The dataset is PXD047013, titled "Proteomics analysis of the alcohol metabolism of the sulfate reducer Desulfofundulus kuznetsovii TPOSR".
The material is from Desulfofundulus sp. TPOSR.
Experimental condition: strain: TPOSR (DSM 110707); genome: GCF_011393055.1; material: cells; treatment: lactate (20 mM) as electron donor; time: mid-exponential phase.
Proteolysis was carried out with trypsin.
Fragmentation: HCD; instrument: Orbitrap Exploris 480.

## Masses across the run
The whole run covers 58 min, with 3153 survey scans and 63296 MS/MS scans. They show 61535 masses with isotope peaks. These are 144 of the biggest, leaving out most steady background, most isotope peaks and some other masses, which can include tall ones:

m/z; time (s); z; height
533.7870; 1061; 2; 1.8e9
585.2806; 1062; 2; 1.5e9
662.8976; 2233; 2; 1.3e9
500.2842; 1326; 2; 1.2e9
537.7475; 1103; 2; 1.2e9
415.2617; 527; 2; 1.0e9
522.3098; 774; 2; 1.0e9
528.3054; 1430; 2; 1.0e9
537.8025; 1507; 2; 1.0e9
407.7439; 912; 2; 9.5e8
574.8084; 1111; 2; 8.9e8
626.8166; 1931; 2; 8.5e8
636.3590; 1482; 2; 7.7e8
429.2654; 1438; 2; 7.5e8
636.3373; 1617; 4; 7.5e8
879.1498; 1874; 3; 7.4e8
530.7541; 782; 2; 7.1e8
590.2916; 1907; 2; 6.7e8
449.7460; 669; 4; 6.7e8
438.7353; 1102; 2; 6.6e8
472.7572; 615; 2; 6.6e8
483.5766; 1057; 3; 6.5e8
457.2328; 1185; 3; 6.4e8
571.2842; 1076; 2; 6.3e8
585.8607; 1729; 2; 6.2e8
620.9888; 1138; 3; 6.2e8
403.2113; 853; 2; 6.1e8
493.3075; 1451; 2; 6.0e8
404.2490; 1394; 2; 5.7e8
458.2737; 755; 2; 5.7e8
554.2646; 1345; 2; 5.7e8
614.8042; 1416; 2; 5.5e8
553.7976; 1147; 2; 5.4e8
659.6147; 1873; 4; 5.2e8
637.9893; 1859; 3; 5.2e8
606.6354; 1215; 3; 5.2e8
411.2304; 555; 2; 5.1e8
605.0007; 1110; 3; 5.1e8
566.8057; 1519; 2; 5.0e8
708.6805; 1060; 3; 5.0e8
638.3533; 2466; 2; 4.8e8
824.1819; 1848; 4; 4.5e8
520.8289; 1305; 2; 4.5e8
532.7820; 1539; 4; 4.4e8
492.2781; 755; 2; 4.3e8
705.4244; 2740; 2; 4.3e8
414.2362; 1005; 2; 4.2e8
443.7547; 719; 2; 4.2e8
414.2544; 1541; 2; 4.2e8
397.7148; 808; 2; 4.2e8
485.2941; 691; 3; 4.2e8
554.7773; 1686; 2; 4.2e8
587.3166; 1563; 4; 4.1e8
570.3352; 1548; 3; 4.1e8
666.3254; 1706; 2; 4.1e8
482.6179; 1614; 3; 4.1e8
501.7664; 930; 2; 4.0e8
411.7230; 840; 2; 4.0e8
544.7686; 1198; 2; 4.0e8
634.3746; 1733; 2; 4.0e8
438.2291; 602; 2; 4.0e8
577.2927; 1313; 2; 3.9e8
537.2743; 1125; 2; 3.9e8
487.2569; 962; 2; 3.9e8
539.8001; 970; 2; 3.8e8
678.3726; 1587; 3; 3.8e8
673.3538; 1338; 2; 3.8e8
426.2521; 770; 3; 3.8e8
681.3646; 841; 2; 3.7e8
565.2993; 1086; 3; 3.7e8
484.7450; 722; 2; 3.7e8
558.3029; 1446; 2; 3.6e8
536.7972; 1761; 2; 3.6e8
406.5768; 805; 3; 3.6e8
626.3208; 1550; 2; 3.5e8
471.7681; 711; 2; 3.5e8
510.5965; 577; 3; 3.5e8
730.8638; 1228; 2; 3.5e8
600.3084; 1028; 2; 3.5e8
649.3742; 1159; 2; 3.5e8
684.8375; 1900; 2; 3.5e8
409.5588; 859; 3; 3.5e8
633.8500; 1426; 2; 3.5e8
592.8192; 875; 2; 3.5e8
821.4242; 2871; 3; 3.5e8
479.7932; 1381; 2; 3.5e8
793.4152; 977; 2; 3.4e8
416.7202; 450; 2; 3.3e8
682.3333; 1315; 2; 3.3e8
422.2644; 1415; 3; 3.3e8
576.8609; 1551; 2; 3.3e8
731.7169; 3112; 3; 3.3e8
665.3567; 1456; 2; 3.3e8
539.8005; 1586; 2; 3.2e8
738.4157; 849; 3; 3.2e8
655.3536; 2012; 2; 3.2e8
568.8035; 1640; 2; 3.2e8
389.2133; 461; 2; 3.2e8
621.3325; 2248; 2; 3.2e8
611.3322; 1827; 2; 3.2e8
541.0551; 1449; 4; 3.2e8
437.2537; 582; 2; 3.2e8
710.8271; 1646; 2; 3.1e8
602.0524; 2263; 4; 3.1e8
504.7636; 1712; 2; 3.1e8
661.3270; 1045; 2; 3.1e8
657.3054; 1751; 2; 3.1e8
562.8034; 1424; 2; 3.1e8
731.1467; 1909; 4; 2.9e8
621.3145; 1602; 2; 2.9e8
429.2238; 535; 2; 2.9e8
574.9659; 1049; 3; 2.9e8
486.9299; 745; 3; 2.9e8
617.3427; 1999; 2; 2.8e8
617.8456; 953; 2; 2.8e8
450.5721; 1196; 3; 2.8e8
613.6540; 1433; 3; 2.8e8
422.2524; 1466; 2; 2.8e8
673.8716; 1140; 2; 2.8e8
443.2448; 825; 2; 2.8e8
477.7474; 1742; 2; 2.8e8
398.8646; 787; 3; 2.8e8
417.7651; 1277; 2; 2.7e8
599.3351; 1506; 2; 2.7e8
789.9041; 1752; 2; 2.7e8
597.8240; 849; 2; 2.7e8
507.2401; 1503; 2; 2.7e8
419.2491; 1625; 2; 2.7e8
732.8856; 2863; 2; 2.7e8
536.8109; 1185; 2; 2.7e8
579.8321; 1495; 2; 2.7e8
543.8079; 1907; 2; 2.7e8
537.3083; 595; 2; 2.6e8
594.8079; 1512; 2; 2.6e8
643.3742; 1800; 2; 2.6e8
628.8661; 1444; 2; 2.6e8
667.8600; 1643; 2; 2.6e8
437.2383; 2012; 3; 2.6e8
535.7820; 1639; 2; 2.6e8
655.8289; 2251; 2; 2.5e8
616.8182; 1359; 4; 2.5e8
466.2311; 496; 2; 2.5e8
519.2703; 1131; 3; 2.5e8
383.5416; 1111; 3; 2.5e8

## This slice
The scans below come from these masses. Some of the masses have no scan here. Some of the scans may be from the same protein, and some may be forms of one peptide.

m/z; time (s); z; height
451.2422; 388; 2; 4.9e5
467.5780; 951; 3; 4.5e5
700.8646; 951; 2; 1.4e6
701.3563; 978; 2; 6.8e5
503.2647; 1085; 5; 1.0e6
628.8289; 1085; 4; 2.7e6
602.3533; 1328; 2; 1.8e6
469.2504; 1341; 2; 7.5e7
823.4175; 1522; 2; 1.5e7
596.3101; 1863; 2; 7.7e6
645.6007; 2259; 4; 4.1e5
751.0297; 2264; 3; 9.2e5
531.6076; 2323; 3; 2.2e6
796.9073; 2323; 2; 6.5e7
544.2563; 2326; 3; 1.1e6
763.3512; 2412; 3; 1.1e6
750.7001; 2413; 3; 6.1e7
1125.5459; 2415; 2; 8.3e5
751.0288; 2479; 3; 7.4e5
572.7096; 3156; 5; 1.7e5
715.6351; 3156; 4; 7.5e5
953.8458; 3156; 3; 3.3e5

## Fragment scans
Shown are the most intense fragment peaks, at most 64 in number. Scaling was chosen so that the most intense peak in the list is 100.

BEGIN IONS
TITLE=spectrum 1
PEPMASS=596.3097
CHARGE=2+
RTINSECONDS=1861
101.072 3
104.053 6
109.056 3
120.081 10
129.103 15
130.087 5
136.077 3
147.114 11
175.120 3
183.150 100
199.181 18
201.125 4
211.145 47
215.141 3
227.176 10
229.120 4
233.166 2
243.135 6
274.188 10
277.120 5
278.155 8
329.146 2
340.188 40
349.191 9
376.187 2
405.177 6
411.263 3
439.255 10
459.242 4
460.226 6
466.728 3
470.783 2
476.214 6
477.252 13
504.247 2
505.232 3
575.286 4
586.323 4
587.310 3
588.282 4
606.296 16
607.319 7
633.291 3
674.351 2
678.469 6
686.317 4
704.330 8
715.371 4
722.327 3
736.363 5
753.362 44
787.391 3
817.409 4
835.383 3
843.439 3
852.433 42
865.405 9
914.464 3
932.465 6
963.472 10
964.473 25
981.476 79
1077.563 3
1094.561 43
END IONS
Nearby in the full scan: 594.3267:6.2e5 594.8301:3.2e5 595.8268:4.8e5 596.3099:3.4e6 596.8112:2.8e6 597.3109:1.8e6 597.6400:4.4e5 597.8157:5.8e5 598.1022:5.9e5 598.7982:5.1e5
Interpreted peaks:
* 147.114 = y1 +K
* 278.155 = y2 +M
* 349.191 = y3 +A
* 477.252 = y4 +Q
* 606.296 = y5 +E
* 753.362 = y6 +F
* 852.433 = y7 +V
* 981.476 = y8 +E
* 1094.561 = y9 +L
* 211.145 = b2 +PL
* 340.188 = b3 +E
* 439.255 = b4 +V
* 586.323 = b5 +F
* 715.371 = b6 +E
* 914.464 = b8 +QA
* 129.103 = y1-H2O
* 130.087 = y1-NH3
* 459.242 = y4-H2O
* 460.226 = y4-NH3
* 588.282 = y5-H2O
* 963.472 = y8-H2O
* 183.150 = a2
* 411.263 = a4
* 587.310 = prec-H2O++
* 201.125 = EV-CO internal
* 215.141 = LE-CO internal
* 229.120 = EV internal
* 243.135 = LE internal
* 277.120 = FE internal
* 329.146 = EQA internal
* 376.187 = EVF internal
* 405.177 = FEQ internal
* 476.214 = FEQA internal
* 504.247 = VFEQ internal
* 505.232 = EVFE internal
* 101.072 = immonium Q
* 104.053 = immonium M
* 120.081 = immonium F
Likeliest peptide: PLEVFEQAMK
Estimated confidence: very strong
Protein: Small ribosomal subunit protein uS7 (rpsG, A0A1M6LYQ8, Desulfofundulus thermosubterraneus)

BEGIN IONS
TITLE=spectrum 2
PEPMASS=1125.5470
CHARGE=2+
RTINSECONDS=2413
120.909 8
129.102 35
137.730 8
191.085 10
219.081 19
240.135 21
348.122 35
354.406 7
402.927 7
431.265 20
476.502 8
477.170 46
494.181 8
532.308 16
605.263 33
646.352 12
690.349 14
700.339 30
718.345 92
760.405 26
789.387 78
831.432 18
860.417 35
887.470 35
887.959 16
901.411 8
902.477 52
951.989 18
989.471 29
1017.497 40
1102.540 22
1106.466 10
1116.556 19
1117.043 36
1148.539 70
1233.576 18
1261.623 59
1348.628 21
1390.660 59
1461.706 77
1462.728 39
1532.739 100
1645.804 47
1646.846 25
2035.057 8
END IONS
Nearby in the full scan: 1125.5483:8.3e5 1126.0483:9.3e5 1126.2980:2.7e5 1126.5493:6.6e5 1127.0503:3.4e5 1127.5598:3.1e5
Interpreted peaks:
* 431.265 = y5
* 532.308 = y6 +T
* 646.352 = y7 +N
* 760.405 = y8 +N
* 831.432 = y9 +A
* 902.477 = y10 +A
* 1017.497 = y11 +D
* 1148.539 = y12 +M
* 1261.623 = y13 +I
* 1390.660 = y14 +E
* 1461.706 = y15 +A
* 1532.739 = y16 +A
* 1645.804 = y17 +L
* 887.470 = y18++ +K
* 951.989 = y19++ +E
* 219.081 = b2 +SM
* 348.122 = b3 +E
* 477.170 = b4 +E
* 605.263 = b5 +K
* 718.345 = b6 +L
* 789.387 = b7 +A
* 860.417 = b8 +A
* 989.471 = b9 +E
* 1102.540 = b10 +I
* 1233.576 = b11 +M
* 1348.628 = b12 +D
* 129.102 = y1-H2O
* 700.339 = b6-H2O
* 901.411 = b17-H2O++
* 191.085 = a2
* 690.349 = a6
* 1116.556 = prec-H2O++
* 1117.043 = prec-NH3++
Likeliest peptide: SMEEKLAAEIMDAANNTGGAVK
Estimated confidence: very strong
Protein: Small ribosomal subunit protein uS7 (rpsG, A0A1M6LYQ8, Desulfofundulus thermosubterraneus)

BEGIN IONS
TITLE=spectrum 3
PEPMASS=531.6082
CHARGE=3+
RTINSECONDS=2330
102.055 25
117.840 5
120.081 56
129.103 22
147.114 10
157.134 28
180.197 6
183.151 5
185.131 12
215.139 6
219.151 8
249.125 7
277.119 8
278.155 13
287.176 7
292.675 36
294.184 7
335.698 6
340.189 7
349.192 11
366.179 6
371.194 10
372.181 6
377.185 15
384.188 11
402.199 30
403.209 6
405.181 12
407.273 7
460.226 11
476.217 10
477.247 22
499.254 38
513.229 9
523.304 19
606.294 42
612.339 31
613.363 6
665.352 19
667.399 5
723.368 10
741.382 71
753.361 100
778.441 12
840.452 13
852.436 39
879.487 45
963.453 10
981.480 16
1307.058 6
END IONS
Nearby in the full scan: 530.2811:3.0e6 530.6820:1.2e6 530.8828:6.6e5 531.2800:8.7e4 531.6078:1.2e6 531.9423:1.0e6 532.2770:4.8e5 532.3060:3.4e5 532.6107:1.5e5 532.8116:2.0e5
Against scan 1, the neutral mass is about 401.20 Da heavier. Recurring here: that scan's y1, y2, y3, y4, y5, y6, y7 and y8. Shifted by that mass: scan 1's b2 to 612.339 (b6 here), b3 to 741.382 (b7 here), b4 to 840.452 (b8 here).
Interpreted peaks:
* 147.114 = y1 +K
* 278.155 = y2 +M
* 349.192 = y3 +A
* 477.247 = y4 +Q
* 606.294 = y5 +E
* 753.361 = y6 +F
* 377.185 = y6++
* 852.436 = y7 +V
* 981.480 = y8 +E
* 287.176 = b3 +TGK
* 402.199 = b4 +D
* 499.254 = b5 +P
* 612.339 = b6 +L
* 741.382 = b7 +E
* 371.194 = b7++
* 840.452 = b8 +V
* 129.103 = y1-H2O
* 460.226 = y4-NH3
* 384.188 = b4-H2O
* 723.368 = b7-H2O
* 249.125 = FE-CO internal
* 277.119 = FE internal
* 340.189 = PLE internal
* 405.181 = FEQ internal
* 476.217 = FEQA internal
* 102.055 = immonium E
* 120.081 = immonium F
Likeliest peptide: TGKDPLEVFEQAMK
Estimated confidence: very strong
Protein: Small ribosomal subunit protein uS7 (rpsG, A0A1M6LYQ8, Desulfofundulus thermosubterraneus)

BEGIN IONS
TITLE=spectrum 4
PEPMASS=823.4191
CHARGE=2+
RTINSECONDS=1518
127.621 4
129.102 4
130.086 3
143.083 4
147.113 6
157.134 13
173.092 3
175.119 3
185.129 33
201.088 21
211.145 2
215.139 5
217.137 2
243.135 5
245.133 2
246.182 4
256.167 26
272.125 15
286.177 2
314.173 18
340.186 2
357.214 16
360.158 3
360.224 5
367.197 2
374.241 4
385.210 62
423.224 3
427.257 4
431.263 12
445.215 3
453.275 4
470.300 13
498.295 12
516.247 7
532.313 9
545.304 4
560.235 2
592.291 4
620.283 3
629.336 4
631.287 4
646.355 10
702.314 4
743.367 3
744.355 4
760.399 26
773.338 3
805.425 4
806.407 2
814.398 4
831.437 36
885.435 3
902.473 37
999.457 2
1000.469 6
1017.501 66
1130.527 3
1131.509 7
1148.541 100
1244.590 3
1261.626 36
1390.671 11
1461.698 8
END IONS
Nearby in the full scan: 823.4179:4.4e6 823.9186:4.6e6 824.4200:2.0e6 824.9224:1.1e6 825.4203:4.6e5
Relative to scan 2, this peptide measures about 604.26 Da lighter. The peaks in common include scan 2's y8, y9, y10, y11, y12, y13, y14 and y15. Moved by the same mass: scan 2's b7 to 185.129 (b2 here), b8 to 256.167 (b3 here), b9 to 385.210 (b4 here), b10 to 498.295 (b5 here), b11 to 629.336 (b6 here).
Interpreted peaks:
* 147.113 = y1 +K
* 246.182 = y2 +V
* 374.241 = y4 +GA
* 431.263 = y5 +G
* 532.313 = y6 +T
* 646.355 = y7 +N
* 760.399 = y8 +N
* 831.437 = y9 +A
* 902.473 = y10 +A
* 1017.501 = y11 +D
* 1148.541 = y12 +M
* 1261.626 = y13 +I
* 1390.671 = y14 +E
* 1461.698 = y15 +A
* 185.129 = b2 +LA
* 256.167 = b3 +A
* 385.210 = b4 +E
* 498.295 = b5 +I
* 629.336 = b6 +M
* 129.102 = y1-H2O
* 130.086 = y1-NH3
* 357.214 = y4-NH3
* 743.367 = y8-NH3
* 1130.527 = y12-H2O
* 1131.509 = y12-NH3
* 1244.590 = y13-NH3
* 367.197 = b4-H2O
* 157.134 = a2
* 470.300 = a5
* 143.083 = AA internal
* 173.092 = AE-CO internal
* 201.088 = AE internal
* 215.139 = EI-CO internal
* 217.137 = IM-CO internal
* 243.135 = EI internal
* 245.133 = IM internal
* 272.125 = AAE internal
* 314.173 = AEI internal
* 360.158 = IMD internal
* 445.215 = AEIM internal
Likeliest peptide: LAAEIMDAANNTGGAVK
Estimated confidence: very strong
Protein: Small ribosomal subunit protein uS7 (rpsG, A0A1M6LYQ8, Desulfofundulus thermosubterraneus)

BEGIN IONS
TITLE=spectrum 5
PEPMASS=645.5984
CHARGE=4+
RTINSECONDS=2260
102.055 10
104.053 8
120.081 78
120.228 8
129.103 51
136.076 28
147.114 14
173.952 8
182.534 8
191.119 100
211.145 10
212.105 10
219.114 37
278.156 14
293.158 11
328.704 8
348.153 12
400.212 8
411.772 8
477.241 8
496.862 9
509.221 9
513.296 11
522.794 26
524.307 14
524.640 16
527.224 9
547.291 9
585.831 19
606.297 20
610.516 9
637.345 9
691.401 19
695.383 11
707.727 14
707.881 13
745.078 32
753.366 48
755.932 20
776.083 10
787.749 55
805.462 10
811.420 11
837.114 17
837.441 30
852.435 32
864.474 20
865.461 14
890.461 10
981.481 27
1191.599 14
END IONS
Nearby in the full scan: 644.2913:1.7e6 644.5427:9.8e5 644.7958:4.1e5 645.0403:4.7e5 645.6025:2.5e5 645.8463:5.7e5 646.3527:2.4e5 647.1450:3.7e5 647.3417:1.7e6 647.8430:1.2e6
Against scan 3, this peptide measures about 986.56 Da heavier. Recurring here: scan 3's y1, y2, y5, y6, y7 and y8. Shifted by that mass, divided by the ion's charge: that scan's b7++ to 864.474 (b15++ here).
Interpreted peaks:
* 147.114 = y1 +K
* 278.156 = y2 +M
* 606.297 = y5 +EQA
* 753.366 = y6 +F
* 852.435 = y7 +V
* 981.481 = y8 +E
* 1191.599 = y10 +PL
* 787.749 = y20+++
* 219.114 = b2 +AF
* 348.153 = b3 +E
* 864.474 = b15++
* 129.103 = y1-H2O
* 191.119 = a2
* 211.145 = PL internal
* 102.055 = immonium E
* 104.053 = immonium M
* 120.081 = immonium F
Likeliest peptide: AFEIIREKTGKDPLEVFEQAMK
Estimated confidence: strong
Protein: Small ribosomal subunit protein uS7 (rpsG, A0A1M6LYQ8, Desulfofundulus thermosubterraneus)

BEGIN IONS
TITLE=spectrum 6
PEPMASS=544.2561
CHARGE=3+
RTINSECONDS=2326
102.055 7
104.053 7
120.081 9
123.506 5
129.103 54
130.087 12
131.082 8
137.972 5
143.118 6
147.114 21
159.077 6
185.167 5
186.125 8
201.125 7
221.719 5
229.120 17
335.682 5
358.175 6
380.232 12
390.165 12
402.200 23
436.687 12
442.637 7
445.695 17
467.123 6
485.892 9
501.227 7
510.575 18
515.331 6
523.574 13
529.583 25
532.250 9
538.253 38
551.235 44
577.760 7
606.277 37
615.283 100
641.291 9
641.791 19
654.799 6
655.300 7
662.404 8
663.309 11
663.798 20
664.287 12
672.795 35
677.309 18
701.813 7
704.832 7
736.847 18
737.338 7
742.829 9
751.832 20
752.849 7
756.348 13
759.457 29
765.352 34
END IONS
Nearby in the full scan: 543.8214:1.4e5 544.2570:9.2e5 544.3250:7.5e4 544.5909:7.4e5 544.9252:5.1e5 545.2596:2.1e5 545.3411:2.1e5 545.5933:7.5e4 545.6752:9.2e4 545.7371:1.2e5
Compared with scan 3, this peptide measures about 37.94 Da heavier. Shared peaks include scan 3's b4 and y1. Moved by the same mass, divided by the ion's charge: scan 3's b7++ to 390.165.
Interpreted peaks:
* 147.114 = y1 +K
* 615.283 = y10++
* 672.795 = y11++ +D
* 736.847 = y12++ +K
* 765.352 = y13++ +G
* 510.575 = y13+++
* 159.077 = b2 +TG
* 402.200 = b4 +KD
* 390.165 = b7++ +PLE(ca)
* 577.760 = b10++ +VFE
* 641.791 = b11++ +Q
* 677.309 = b12++ +A
* 742.829 = b13++ +M
* 129.103 = y1-H2O
* 130.087 = y1-NH3
* 606.277 = y10-H2O++
* 663.798 = y11-H2O++
* 664.287 = y11-NH3++
* 756.348 = y13-H2O++
* 131.082 = a2
* 538.253 = prec-H2O+++
* 186.125 = GK internal
* 102.055 = immonium E
* 104.053 = immonium M
* 120.081 = immonium F
Likeliest peptide: TGKDPLEVFEQAMK with a calcium ion in place of two protons (+37.947 Da) (unlocalised)
Estimated confidence: strong
Protein: Small ribosomal subunit protein uS7 (rpsG, A0A1M6LYQ8, Desulfofundulus thermosubterraneus)

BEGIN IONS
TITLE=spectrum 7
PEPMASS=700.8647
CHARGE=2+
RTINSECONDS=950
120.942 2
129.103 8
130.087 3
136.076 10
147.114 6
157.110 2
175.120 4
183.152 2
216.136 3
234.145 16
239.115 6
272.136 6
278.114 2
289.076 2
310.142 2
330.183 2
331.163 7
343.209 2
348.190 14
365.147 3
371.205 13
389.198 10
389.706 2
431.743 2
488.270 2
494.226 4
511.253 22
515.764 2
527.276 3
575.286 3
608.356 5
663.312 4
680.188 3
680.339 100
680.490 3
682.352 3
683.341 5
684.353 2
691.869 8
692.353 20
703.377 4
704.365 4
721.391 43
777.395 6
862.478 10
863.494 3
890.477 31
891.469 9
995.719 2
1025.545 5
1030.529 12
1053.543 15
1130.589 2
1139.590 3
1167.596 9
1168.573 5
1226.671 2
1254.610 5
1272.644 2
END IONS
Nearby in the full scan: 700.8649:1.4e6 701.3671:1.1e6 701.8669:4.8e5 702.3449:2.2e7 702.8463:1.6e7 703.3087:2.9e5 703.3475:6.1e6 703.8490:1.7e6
Interpreted peaks:
* 147.114 = y1 +K
* 234.145 = y2 +S
* 348.190 = y3 +N
* 511.253 = y4 +Y
* 721.391 = y6 +PI
* 1030.529 = y9 +PPD
* 515.764 = y9++
* 272.136 = b2 +RD
* 371.205 = b3 +V
* 680.339 = b6 +PPD
* 777.395 = b7 +P
* 389.198 = b7++
* 890.477 = b8 +I
* 1053.543 = b9 +Y
* 527.276 = b9++
* 1167.596 = b10 +N
* 1254.610 = b11 +S
* 129.103 = y1-H2O
* 130.087 = y1-NH3
* 216.136 = y2-H2O
* 330.183 = y3-H2O
* 331.163 = y3-NH3
* 494.226 = y4-NH3
* 703.377 = y6-H2O
* 704.365 = y6-NH3
* 663.312 = b6-NH3
* 575.286 = b10-H2O++
* 343.209 = a3
* 862.478 = a8
* 1025.545 = a9
* 1139.590 = a10
* 692.353 = prec-NH3++
* 278.114 = YN internal
* 310.142 = PPD internal
* 365.147 = YNS internal
* 683.341 = PPDPIY internal
* 136.076 = immonium Y
Likeliest peptide: RDVPPDPIYNSK
Estimated confidence: very strong
Protein: Small ribosomal subunit protein uS7 (rpsG, A0A1M6LYQ8, Desulfofundulus thermosubterraneus)

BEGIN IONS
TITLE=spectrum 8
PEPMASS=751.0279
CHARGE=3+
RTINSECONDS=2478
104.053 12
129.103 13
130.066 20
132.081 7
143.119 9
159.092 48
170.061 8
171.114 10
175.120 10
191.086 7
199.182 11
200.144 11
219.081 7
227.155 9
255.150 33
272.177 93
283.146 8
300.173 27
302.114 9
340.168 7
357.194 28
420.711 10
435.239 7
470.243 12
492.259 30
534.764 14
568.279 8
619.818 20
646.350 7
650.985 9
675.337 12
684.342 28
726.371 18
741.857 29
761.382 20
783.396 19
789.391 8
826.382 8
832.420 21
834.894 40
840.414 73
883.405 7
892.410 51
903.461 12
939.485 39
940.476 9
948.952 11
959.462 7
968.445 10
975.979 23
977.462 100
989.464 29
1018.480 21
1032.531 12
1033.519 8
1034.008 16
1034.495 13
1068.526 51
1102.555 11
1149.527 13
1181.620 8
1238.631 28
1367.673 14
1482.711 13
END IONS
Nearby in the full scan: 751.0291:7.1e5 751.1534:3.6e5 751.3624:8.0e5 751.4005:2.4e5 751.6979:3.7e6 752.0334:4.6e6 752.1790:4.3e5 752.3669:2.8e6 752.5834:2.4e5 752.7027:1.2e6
Compared with scan 2, the neutral mass is about 0.98 Da heavier. The peaks in common include scan 2's b2, b7, b9, b10 and y7. Shifted by that mass: that scan's y8 to 761.382, y9 to 832.420, y10 to 903.461, y11 to 1018.480, y12 to 1149.527.
Interpreted peaks:
* 646.350 = y7
* 761.382 = y8 +N(deam)
* 832.420 = y9 +A
* 903.461 = y10 +A
* 1018.480 = y11 +D
* 1149.527 = y12 +M
* 219.081 = b2 +SM
* 789.391 = b7
* 989.464 = b9 +AE
* 1102.555 = b10 +I
* 129.103 = y1-H2O
* 191.086 = a2
* 104.053 = immonium M
Likeliest peptide: SMEEKLAAEIMDAAN(deam)NTGGAVK
Estimated confidence: moderate
Close rivals: SMEEKLAAEIMDAANN(deam)TGGAVK (very weak)
Protein: Small ribosomal subunit protein uS7 (rpsG, A0A1M6LYQ8, Desulfofundulus thermosubterraneus)

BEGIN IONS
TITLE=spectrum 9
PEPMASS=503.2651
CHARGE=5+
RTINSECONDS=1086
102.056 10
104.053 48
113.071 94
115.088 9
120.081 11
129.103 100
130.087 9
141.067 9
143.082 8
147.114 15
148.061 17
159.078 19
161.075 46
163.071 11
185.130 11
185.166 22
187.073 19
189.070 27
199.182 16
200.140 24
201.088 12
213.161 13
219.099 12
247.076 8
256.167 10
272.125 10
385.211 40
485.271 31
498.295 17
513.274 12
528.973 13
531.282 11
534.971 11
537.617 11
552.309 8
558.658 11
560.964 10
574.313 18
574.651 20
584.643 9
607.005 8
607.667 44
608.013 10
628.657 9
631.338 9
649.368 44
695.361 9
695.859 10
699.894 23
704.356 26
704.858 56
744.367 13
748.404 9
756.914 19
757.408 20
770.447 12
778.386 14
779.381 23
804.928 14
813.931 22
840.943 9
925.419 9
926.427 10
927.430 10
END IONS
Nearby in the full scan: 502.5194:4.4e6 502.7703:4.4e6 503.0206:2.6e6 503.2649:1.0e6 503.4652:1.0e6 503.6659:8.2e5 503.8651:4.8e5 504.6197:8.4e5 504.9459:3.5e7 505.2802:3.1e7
Against scan 4, the neutral mass is about 866.47 Da heavier. Shared peaks include scan 4's b2, b3, b4, b5 and y1.
Interpreted peaks:
* 147.114 = y1 +K
* 649.368 = y12++
* 699.894 = y13++ +T
* 756.914 = y14++ +N
* 813.931 = y15++ +N
* 628.657 = y18+++ +DAA
* 185.130 = b2 +LA
* 256.167 = b3 +A
* 385.211 = b4 +E
* 498.295 = b5 +I
* 744.367 = b7 +MD
* 129.103 = y1-H2O
* 130.087 = y1-NH3
* 748.404 = y14-NH3++
* 804.928 = y15-H2O++
* 840.943 = y16-NH3++
* 272.125 = AAE internal
* 102.056 = immonium E
* 104.053 = immonium M
Likeliest peptide: LAAEIMDAANNTGGAVKKKEDTHK
Estimated confidence: strong
Protein: Small ribosomal subunit protein uS7 (rpsG, A0A1M6LYQ8, Desulfofundulus thermosubterraneus)

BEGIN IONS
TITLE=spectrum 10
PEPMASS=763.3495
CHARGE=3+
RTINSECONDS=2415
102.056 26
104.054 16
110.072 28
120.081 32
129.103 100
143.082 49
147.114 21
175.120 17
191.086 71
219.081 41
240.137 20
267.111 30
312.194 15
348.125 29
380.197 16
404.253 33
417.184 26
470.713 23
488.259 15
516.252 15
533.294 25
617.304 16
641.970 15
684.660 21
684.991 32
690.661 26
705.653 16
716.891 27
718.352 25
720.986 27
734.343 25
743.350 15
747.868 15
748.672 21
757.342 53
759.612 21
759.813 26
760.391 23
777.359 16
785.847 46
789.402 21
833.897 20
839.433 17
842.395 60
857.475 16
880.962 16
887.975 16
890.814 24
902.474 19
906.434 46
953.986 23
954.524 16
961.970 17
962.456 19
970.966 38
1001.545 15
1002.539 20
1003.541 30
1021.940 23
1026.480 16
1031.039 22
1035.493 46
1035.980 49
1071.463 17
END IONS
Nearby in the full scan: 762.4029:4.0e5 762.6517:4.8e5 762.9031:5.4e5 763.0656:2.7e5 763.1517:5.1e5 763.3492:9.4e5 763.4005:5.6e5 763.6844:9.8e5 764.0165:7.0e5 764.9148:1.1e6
Interpreted peaks:
* 147.114 = y1 +K
* 760.391 = y8
* 902.474 = y10 +AA
* 785.847 = y16++
* 842.395 = y17++ +L
* 906.434 = y18++ +K
* 970.966 = y19++ +E
* 1035.493 = y20++ +E
* 690.661 = y20+++
* 734.343 = y21+++ +M
* 219.081 = b2 +SM
* 348.125 = b3 +E
* 718.352 = b6 +EKL
* 617.304 = b11++
* 1021.940 = b20++
* 1071.463 = b21++ +V
* 129.103 = y1-H2O
* 833.897 = y17-NH3++
* 961.970 = y19-H2O++
* 962.456 = y19-NH3++
* 1026.480 = y20-H2O++
* 191.086 = a2
* 757.342 = prec-H2O+++
* 102.056 = immonium E
* 104.054 = immonium M
Likeliest peptide: SMEEKLAAEIMDAANNTGGAVK with a calcium ion in place of two protons (+37.947 Da); the site is not settled
Estimated confidence: weak
Protein: Small ribosomal subunit protein uS7 (rpsG, A0A1M6LYQ8, Desulfofundulus thermosubterraneus), if the peptide is right

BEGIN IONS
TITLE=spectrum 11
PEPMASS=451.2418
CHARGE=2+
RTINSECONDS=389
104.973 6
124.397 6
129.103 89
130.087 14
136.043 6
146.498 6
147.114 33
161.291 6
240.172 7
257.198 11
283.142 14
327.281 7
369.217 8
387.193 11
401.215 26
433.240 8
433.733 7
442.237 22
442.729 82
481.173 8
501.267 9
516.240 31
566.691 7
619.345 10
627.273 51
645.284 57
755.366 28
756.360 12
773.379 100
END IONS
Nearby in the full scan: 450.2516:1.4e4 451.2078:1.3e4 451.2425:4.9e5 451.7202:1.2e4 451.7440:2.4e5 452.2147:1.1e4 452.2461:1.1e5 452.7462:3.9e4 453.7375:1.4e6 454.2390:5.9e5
Interpreted peaks:
* 147.114 = y1 +K
* 401.215 = y3 +TH(ox)
* 516.240 = y4 +D
* 645.284 = y5 +E
* 773.379 = y6 +K
* 387.193 = y6++
* 257.198 = b2 +KK
* 501.267 = b4 +ED
* 755.366 = b6 +TH(ox)
* 129.103 = y1-H2O
* 130.087 = y1-NH3
* 283.142 = y2-NH3
* 627.273 = y5-H2O
* 240.172 = b2-NH3
* 369.217 = b3-NH3
* 442.237 = prec-H2O++
* 442.729 = prec-NH3++
Likeliest peptide: KKEDTH(ox)K
Estimated confidence: moderate
Protein: Small ribosomal subunit protein uS7 (rpsG, A0A1M6LYQ8, Desulfofundulus thermosubterraneus), if the peptide is right

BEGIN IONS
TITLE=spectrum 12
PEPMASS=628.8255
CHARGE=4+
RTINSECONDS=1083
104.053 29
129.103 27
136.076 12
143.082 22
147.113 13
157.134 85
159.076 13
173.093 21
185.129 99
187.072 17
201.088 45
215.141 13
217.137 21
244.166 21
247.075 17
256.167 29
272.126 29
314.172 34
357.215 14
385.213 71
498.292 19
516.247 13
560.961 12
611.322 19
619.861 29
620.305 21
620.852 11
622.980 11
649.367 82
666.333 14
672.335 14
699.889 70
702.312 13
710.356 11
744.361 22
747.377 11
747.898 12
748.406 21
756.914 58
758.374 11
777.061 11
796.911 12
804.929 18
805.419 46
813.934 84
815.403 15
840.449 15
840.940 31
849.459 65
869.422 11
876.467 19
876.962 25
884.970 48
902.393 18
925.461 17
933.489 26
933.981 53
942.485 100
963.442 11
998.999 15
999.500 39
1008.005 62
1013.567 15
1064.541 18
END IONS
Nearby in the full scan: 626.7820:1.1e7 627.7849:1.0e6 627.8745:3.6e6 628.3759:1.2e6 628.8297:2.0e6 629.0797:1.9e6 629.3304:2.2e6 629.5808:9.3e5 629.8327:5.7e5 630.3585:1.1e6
Same neutral mass as scan 9, in a different charge state and at about the same time. Shared peaks include scan 9's b4, b5, b7, y1, y12++, y13++, y14++ and y15++.
Interpreted peaks:
* 147.113 = y1 +K
* 1013.567 = y8
* 620.852 = y11++ +GAV
* 649.367 = y12++ +G
* 699.889 = y13++ +T
* 756.914 = y14++ +N
* 813.934 = y15++ +N
* 849.459 = y16++ +A
* 884.970 = y17++ +A
* 1008.005 = y19++ +MD
* 672.335 = y19+++
* 185.129 = b2 +LA
* 256.167 = b3 +A
* 385.213 = b4 +E
* 498.292 = b5 +I
* 744.361 = b7 +MD
* 815.403 = b8 +A
* 1064.541 = b21++
* 129.103 = y1-H2O
* 747.898 = y14-H2O++
* 748.406 = y14-NH3++
* 804.929 = y15-H2O++
* 840.449 = y16-H2O++
* 840.940 = y16-NH3++
* 876.467 = y17-NH3++
* 998.999 = y19-H2O++
* 999.500 = y19-NH3++
* 611.322 = b6-H2O
* 805.419 = b17-H2O++
* 933.489 = b19-H2O++
* 933.981 = b19-NH3++
* 157.134 = a2
* 357.215 = a4
* 143.082 = AA internal
* 159.076 = TG internal
* 173.093 = AE-CO internal
* 187.072 = DA internal
* 201.088 = AE internal
* 247.075 = MD internal
* 272.126 = AAE internal
* 314.172 = AEI internal
* 104.053 = immonium M
* 876.962 = y17-NH3++ M+1
Likeliest peptide: LAAEIMDAANNTGGAVKKKEDTHK
Estimated confidence: strong
Protein: Small ribosomal subunit protein uS7 (rpsG, A0A1M6LYQ8, Desulfofundulus thermosubterraneus)

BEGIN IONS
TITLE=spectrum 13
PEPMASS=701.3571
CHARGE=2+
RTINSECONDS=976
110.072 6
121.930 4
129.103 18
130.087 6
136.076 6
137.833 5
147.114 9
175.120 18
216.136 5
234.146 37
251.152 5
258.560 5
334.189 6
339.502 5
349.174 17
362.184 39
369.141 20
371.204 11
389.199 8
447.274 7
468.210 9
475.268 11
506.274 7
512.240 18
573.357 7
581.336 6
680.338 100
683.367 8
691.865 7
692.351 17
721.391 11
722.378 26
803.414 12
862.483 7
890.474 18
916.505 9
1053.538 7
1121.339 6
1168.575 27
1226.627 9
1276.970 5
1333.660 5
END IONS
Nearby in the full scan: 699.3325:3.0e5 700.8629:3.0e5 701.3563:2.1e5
Against scan 7, this peptide measures about 0.98 Da heavier. Shared peaks include scan 7's b3, b6, b7++, b8, b9, y1 and y2. Shifted by that mass: that scan's b10 to 1168.575, y3 to 349.174, y4 to 512.240, y6 to 722.378.
Interpreted peaks:
* 147.114 = y1 +K
* 234.146 = y2 +S
* 349.174 = y3 +N(deam)
* 512.240 = y4 +Y
* 722.378 = y6 +PI
* 371.204 = b3 +RDV
* 680.338 = b6 +PPD
* 389.199 = b7++ +P
* 890.474 = b8 +I
* 1053.538 = b9 +Y
* 1168.575 = b10 +N(deam)
* 129.103 = y1-H2O
* 130.087 = y1-NH3
* 216.136 = y2-H2O
* 862.483 = a8
* 692.351 = prec-H2O++
* 136.076 = immonium Y
Likeliest peptide: RDVPPDPIYN(deam)SK
Estimated confidence: very strong
Protein: Small ribosomal subunit protein uS7 (rpsG, A0A1M6LYQ8, Desulfofundulus thermosubterraneus)

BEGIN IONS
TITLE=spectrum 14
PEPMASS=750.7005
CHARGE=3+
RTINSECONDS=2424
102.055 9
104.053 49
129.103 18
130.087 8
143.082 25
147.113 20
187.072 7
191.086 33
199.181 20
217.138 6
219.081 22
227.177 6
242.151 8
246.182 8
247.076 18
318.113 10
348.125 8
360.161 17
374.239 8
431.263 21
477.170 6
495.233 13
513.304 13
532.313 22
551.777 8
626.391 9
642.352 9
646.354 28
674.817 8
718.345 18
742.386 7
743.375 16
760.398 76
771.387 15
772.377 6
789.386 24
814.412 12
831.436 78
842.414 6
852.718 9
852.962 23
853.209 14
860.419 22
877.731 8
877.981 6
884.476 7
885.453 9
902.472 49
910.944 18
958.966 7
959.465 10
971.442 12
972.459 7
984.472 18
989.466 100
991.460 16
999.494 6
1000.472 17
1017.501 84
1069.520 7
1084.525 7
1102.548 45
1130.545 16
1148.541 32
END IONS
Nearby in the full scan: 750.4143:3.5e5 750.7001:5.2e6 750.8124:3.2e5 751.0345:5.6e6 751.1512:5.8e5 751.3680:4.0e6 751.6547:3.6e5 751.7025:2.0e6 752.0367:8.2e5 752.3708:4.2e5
Same neutral mass as scan 2, in a different charge state and at about the same time. Shared peaks include scan 2's y5, y6, y7, y8, y9, y10, y11 and y12.
Interpreted peaks:
* 147.113 = y1 +K
* 246.182 = y2 +V
* 374.239 = y4 +GA
* 431.263 = y5 +G
* 532.313 = y6 +T
* 646.354 = y7 +N
* 760.398 = y8 +N
* 831.436 = y9 +A
* 902.472 = y10 +A
* 1017.501 = y11 +D
* 1148.541 = y12 +M
* 219.081 = b2 +SM
* 348.125 = b3 +E
* 477.170 = b4 +E
* 718.345 = b6 +KL
* 789.386 = b7 +A
* 860.419 = b8 +A
* 989.466 = b9 +E
* 495.233 = b9++
* 1102.548 = b10 +I
* 551.777 = b10++
* 674.817 = b12++ +MD
* 129.103 = y1-H2O
* 130.087 = y1-NH3
* 742.386 = y8-H2O
* 743.375 = y8-NH3
* 814.412 = y9-NH3
* 885.453 = y10-NH3
* 999.494 = y11-H2O
* 1000.472 = y11-NH3
* 842.414 = b8-H2O
* 191.086 = a2
* 143.082 = AA internal
* 187.072 = DA internal
* 247.076 = MD internal
* 318.113 = MDA internal
* 360.161 = IMD internal
* 102.055 = immonium E
* 104.053 = immonium M
Likeliest peptide: SMEEKLAAEIMDAANNTGGAVK
Estimated confidence: very strong
Protein: Small ribosomal subunit protein uS7 (rpsG, A0A1M6LYQ8, Desulfofundulus thermosubterraneus)

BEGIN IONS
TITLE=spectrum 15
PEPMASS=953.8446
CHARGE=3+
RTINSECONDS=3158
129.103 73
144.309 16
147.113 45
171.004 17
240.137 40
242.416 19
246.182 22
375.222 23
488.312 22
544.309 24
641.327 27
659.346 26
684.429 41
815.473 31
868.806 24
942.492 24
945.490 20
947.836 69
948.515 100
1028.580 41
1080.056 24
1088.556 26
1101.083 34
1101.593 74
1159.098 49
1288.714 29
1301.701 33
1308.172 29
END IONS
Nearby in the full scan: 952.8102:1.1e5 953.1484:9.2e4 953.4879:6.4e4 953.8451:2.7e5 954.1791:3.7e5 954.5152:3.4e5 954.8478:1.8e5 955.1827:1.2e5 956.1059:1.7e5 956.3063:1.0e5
Interpreted peaks:
* 147.113 = y1 +K
* 246.182 = y2 +V
* 375.222 = y3 +E
* 488.312 = y4 +L
* 684.429 = y6 +PV
* 815.473 = y7 +M
* 1028.580 = y9 +NV
* 1101.083 = y19++
* 1301.701 = y23++
* 544.309 = b5
* 659.346 = b6 +D
* 1088.556 = b19++
* 129.103 = y1-H2O
* 240.137 = b2-H2O
* 641.327 = b6-H2O
* 947.836 = prec-H2O+++
* 1101.593 = y19++ M+1
Likeliest peptide: EKTGKDPLEVFEQAMKNVMPVLEVK
Estimated confidence: strong
Protein: Small ribosomal subunit protein uS7 (rpsG, A0A1M6LYQ8, Desulfofundulus thermosubterraneus)

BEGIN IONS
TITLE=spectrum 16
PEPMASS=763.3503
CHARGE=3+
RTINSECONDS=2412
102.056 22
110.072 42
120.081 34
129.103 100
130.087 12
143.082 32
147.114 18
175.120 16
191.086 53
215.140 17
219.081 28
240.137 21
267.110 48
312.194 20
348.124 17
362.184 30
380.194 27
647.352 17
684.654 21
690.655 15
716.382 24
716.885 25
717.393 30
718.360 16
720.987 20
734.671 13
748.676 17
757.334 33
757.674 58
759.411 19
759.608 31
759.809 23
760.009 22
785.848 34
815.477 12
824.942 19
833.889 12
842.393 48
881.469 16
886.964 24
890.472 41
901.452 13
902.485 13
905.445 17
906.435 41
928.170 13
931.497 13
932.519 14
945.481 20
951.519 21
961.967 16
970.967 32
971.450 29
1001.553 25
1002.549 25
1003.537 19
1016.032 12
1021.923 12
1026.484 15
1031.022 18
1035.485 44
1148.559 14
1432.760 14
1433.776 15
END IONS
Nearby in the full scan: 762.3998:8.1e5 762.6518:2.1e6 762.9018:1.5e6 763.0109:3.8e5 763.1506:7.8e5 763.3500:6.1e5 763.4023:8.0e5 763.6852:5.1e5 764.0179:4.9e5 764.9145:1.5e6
Interpreted peaks:
* 147.114 = y1 +K
* 902.485 = y10
* 1148.559 = y12 +MD
* 785.848 = y16++
* 842.393 = y17++ +L
* 906.435 = y18++ +K
* 970.967 = y19++ +E
* 1035.485 = y20++ +E
* 690.655 = y20+++
* 219.081 = b2 +SM
* 348.124 = b3 +E
* 718.360 = b6 +EKL
* 1021.923 = b20++
* 129.103 = y1-H2O
* 130.087 = y1-NH3
* 833.889 = y17-NH3++
* 961.967 = y19-H2O++
* 1026.484 = y20-H2O++
* 191.086 = a2
* 757.334 = prec-H2O+++
* 757.674 = prec-NH3+++
* 102.056 = immonium E
Likeliest peptide: SMEEKLAAEIMDAANNTGGAVK with a calcium ion in place of two protons (+37.947 Da); the site is not settled
Estimated confidence: weak
Protein: Small ribosomal subunit protein uS7 (rpsG, A0A1M6LYQ8, Desulfofundulus thermosubterraneus), if the peptide is right

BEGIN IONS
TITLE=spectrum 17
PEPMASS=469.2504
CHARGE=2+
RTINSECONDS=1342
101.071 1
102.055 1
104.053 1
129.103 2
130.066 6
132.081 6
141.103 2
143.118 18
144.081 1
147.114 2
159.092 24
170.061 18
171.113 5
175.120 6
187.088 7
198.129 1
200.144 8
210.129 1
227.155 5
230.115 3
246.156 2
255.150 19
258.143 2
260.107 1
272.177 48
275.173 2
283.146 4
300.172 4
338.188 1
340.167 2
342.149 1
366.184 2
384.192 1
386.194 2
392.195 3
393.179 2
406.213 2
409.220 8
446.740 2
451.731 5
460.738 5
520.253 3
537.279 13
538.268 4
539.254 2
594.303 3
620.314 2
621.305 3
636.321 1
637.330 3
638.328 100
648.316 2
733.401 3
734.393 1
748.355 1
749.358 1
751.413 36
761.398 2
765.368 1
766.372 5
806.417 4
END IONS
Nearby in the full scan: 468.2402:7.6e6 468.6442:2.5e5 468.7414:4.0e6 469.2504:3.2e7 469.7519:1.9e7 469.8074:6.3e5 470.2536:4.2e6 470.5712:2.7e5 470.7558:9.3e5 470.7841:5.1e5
Interpreted peaks:
* 175.120 = y1 +R
* 246.156 = y2 +A
* 409.220 = y3 +Y
* 537.279 = y4 +Q
* 638.328 = y5 +T
* 751.413 = y6 +I
* 300.172 = b2 +WI
* 392.195 = y3-NH3
* 520.253 = y4-NH3
* 620.314 = y5-H2O
* 621.305 = y5-NH3
* 733.401 = y6-H2O
* 272.177 = a2
* 460.738 = prec-NH3++
* 230.115 = TQ internal
* 393.179 = TQY internal
* 101.071 = immonium Q
* 159.092 = immonium W
Likeliest peptide: WITQYAR
Estimated confidence: very strong
Protein: Small ribosomal subunit protein uS7 (rpsG, A0A1M6LYQ8, Desulfofundulus thermosubterraneus)

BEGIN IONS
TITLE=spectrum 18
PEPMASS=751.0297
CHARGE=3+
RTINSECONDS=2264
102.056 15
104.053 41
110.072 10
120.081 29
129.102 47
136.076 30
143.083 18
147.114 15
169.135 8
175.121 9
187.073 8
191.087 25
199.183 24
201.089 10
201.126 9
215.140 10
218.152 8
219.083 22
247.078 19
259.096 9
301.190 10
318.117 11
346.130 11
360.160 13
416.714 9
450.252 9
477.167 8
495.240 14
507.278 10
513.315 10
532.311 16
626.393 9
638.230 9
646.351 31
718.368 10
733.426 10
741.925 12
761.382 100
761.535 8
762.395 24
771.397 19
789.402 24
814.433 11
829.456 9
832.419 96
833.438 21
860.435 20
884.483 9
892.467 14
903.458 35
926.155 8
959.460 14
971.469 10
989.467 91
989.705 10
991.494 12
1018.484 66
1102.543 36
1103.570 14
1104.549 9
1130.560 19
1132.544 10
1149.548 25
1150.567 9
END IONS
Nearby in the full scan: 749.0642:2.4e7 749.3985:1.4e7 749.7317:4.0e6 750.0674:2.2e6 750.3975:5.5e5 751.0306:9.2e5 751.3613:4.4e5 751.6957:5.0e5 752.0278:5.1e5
Against scan 14, this peptide measures about 0.99 Da heavier. Shared peaks include that scan's b2, b4, b9, b9++, b10, y1, y6 and y7. Moved by the same mass: that scan's y8 to 761.382, y9 to 832.419, y10 to 903.458, y11 to 1018.484.
Interpreted peaks:
* 147.114 = y1 +K
* 532.311 = y6
* 646.351 = y7 +N
* 761.382 = y8 +N(deam)
* 832.419 = y9 +A
* 416.714 = y9++
* 903.458 = y10 +A
* 1018.484 = y11 +D
* 219.083 = b2 +SM
* 477.167 = b4 +EE
* 989.467 = b9
* 495.240 = b9++
* 1102.543 = b10 +I
* 129.102 = y1-H2O
* 191.087 = a2
* 143.083 = AA internal
* 187.073 = DA internal
* 201.089 = AE internal
* 247.078 = MD internal
* 259.096 = EE internal
* 360.160 = IMD internal
* 102.056 = immonium E
* 104.053 = immonium M
Likeliest peptide: SMEEKLAAEIMDAAN(deam)NTGGAVK
Estimated confidence: strong
Close rivals: SMEEKLAAEIMDAANN(deam)TGGAVK (very weak)
Protein: Small ribosomal subunit protein uS7 (rpsG, A0A1M6LYQ8, Desulfofundulus thermosubterraneus)

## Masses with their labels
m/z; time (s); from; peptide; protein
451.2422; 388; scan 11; KKEDTH(ox)K (uncertain); rpsG, if the peptide is right
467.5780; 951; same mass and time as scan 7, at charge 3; RDVPPDPIYNSK; rpsG
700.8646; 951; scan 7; RDVPPDPIYNSK; rpsG
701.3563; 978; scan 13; RDVPPDPIYN(deam)SK; rpsG
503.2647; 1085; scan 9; LAAEIMDAANNTGGAVKKKEDTHK; rpsG
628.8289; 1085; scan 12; LAAEIMDAANNTGGAVKKKEDTHK; rpsG
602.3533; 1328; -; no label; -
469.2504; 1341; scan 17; WITQYAR; rpsG
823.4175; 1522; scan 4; LAAEIMDAANNTGGAVK; rpsG
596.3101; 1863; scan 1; PLEVFEQAMK; rpsG
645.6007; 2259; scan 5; AFEIIREKTGKDPLEVFEQAMK; rpsG
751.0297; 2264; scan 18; SMEEKLAAEIMDAAN(deam)NTGGAVK (site uncertain); rpsG
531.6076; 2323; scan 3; TGKDPLEVFEQAMK; rpsG
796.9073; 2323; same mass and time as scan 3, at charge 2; TGKDPLEVFEQAMK; rpsG
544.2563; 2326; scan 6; TGKDPLEVFEQAMK with a calcium ion in place of two protons (+37.947 Da); the site is not settled; rpsG
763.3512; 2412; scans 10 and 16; SMEEKLAAEIMDAANNTGGAVK plus a calcium ion in place of two protons (+37.947 Da), site not determined (only a guess); rpsG, if the peptide is right
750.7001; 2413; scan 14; SMEEKLAAEIMDAANNTGGAVK; rpsG
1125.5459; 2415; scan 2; SMEEKLAAEIMDAANNTGGAVK; rpsG
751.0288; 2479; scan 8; SMEEKLAAEIMDAAN(deam)NTGGAVK (site uncertain); rpsG
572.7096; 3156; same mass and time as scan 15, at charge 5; EKTGKDPLEVFEQAMKNVMPVLEVK; rpsG
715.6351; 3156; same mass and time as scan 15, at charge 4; EKTGKDPLEVFEQAMKNVMPVLEVK; rpsG
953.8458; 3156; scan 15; EKTGKDPLEVFEQAMKNVMPVLEVK; rpsG

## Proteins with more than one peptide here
- Scans 1, 2, 3, 4, 5, 6, 7, 8, 9, 12, 13, 14, 15, 17 and 18: 9 peptides of Small ribosomal subunit protein uS7 (rpsG, A0A1M6LYQ8, Desulfofundulus thermosubterraneus). These scans cover residues 10-21, 46-76, 103-109 and 115-143 of its 156 residues. Scans 10, 11 and 16 may belong here too.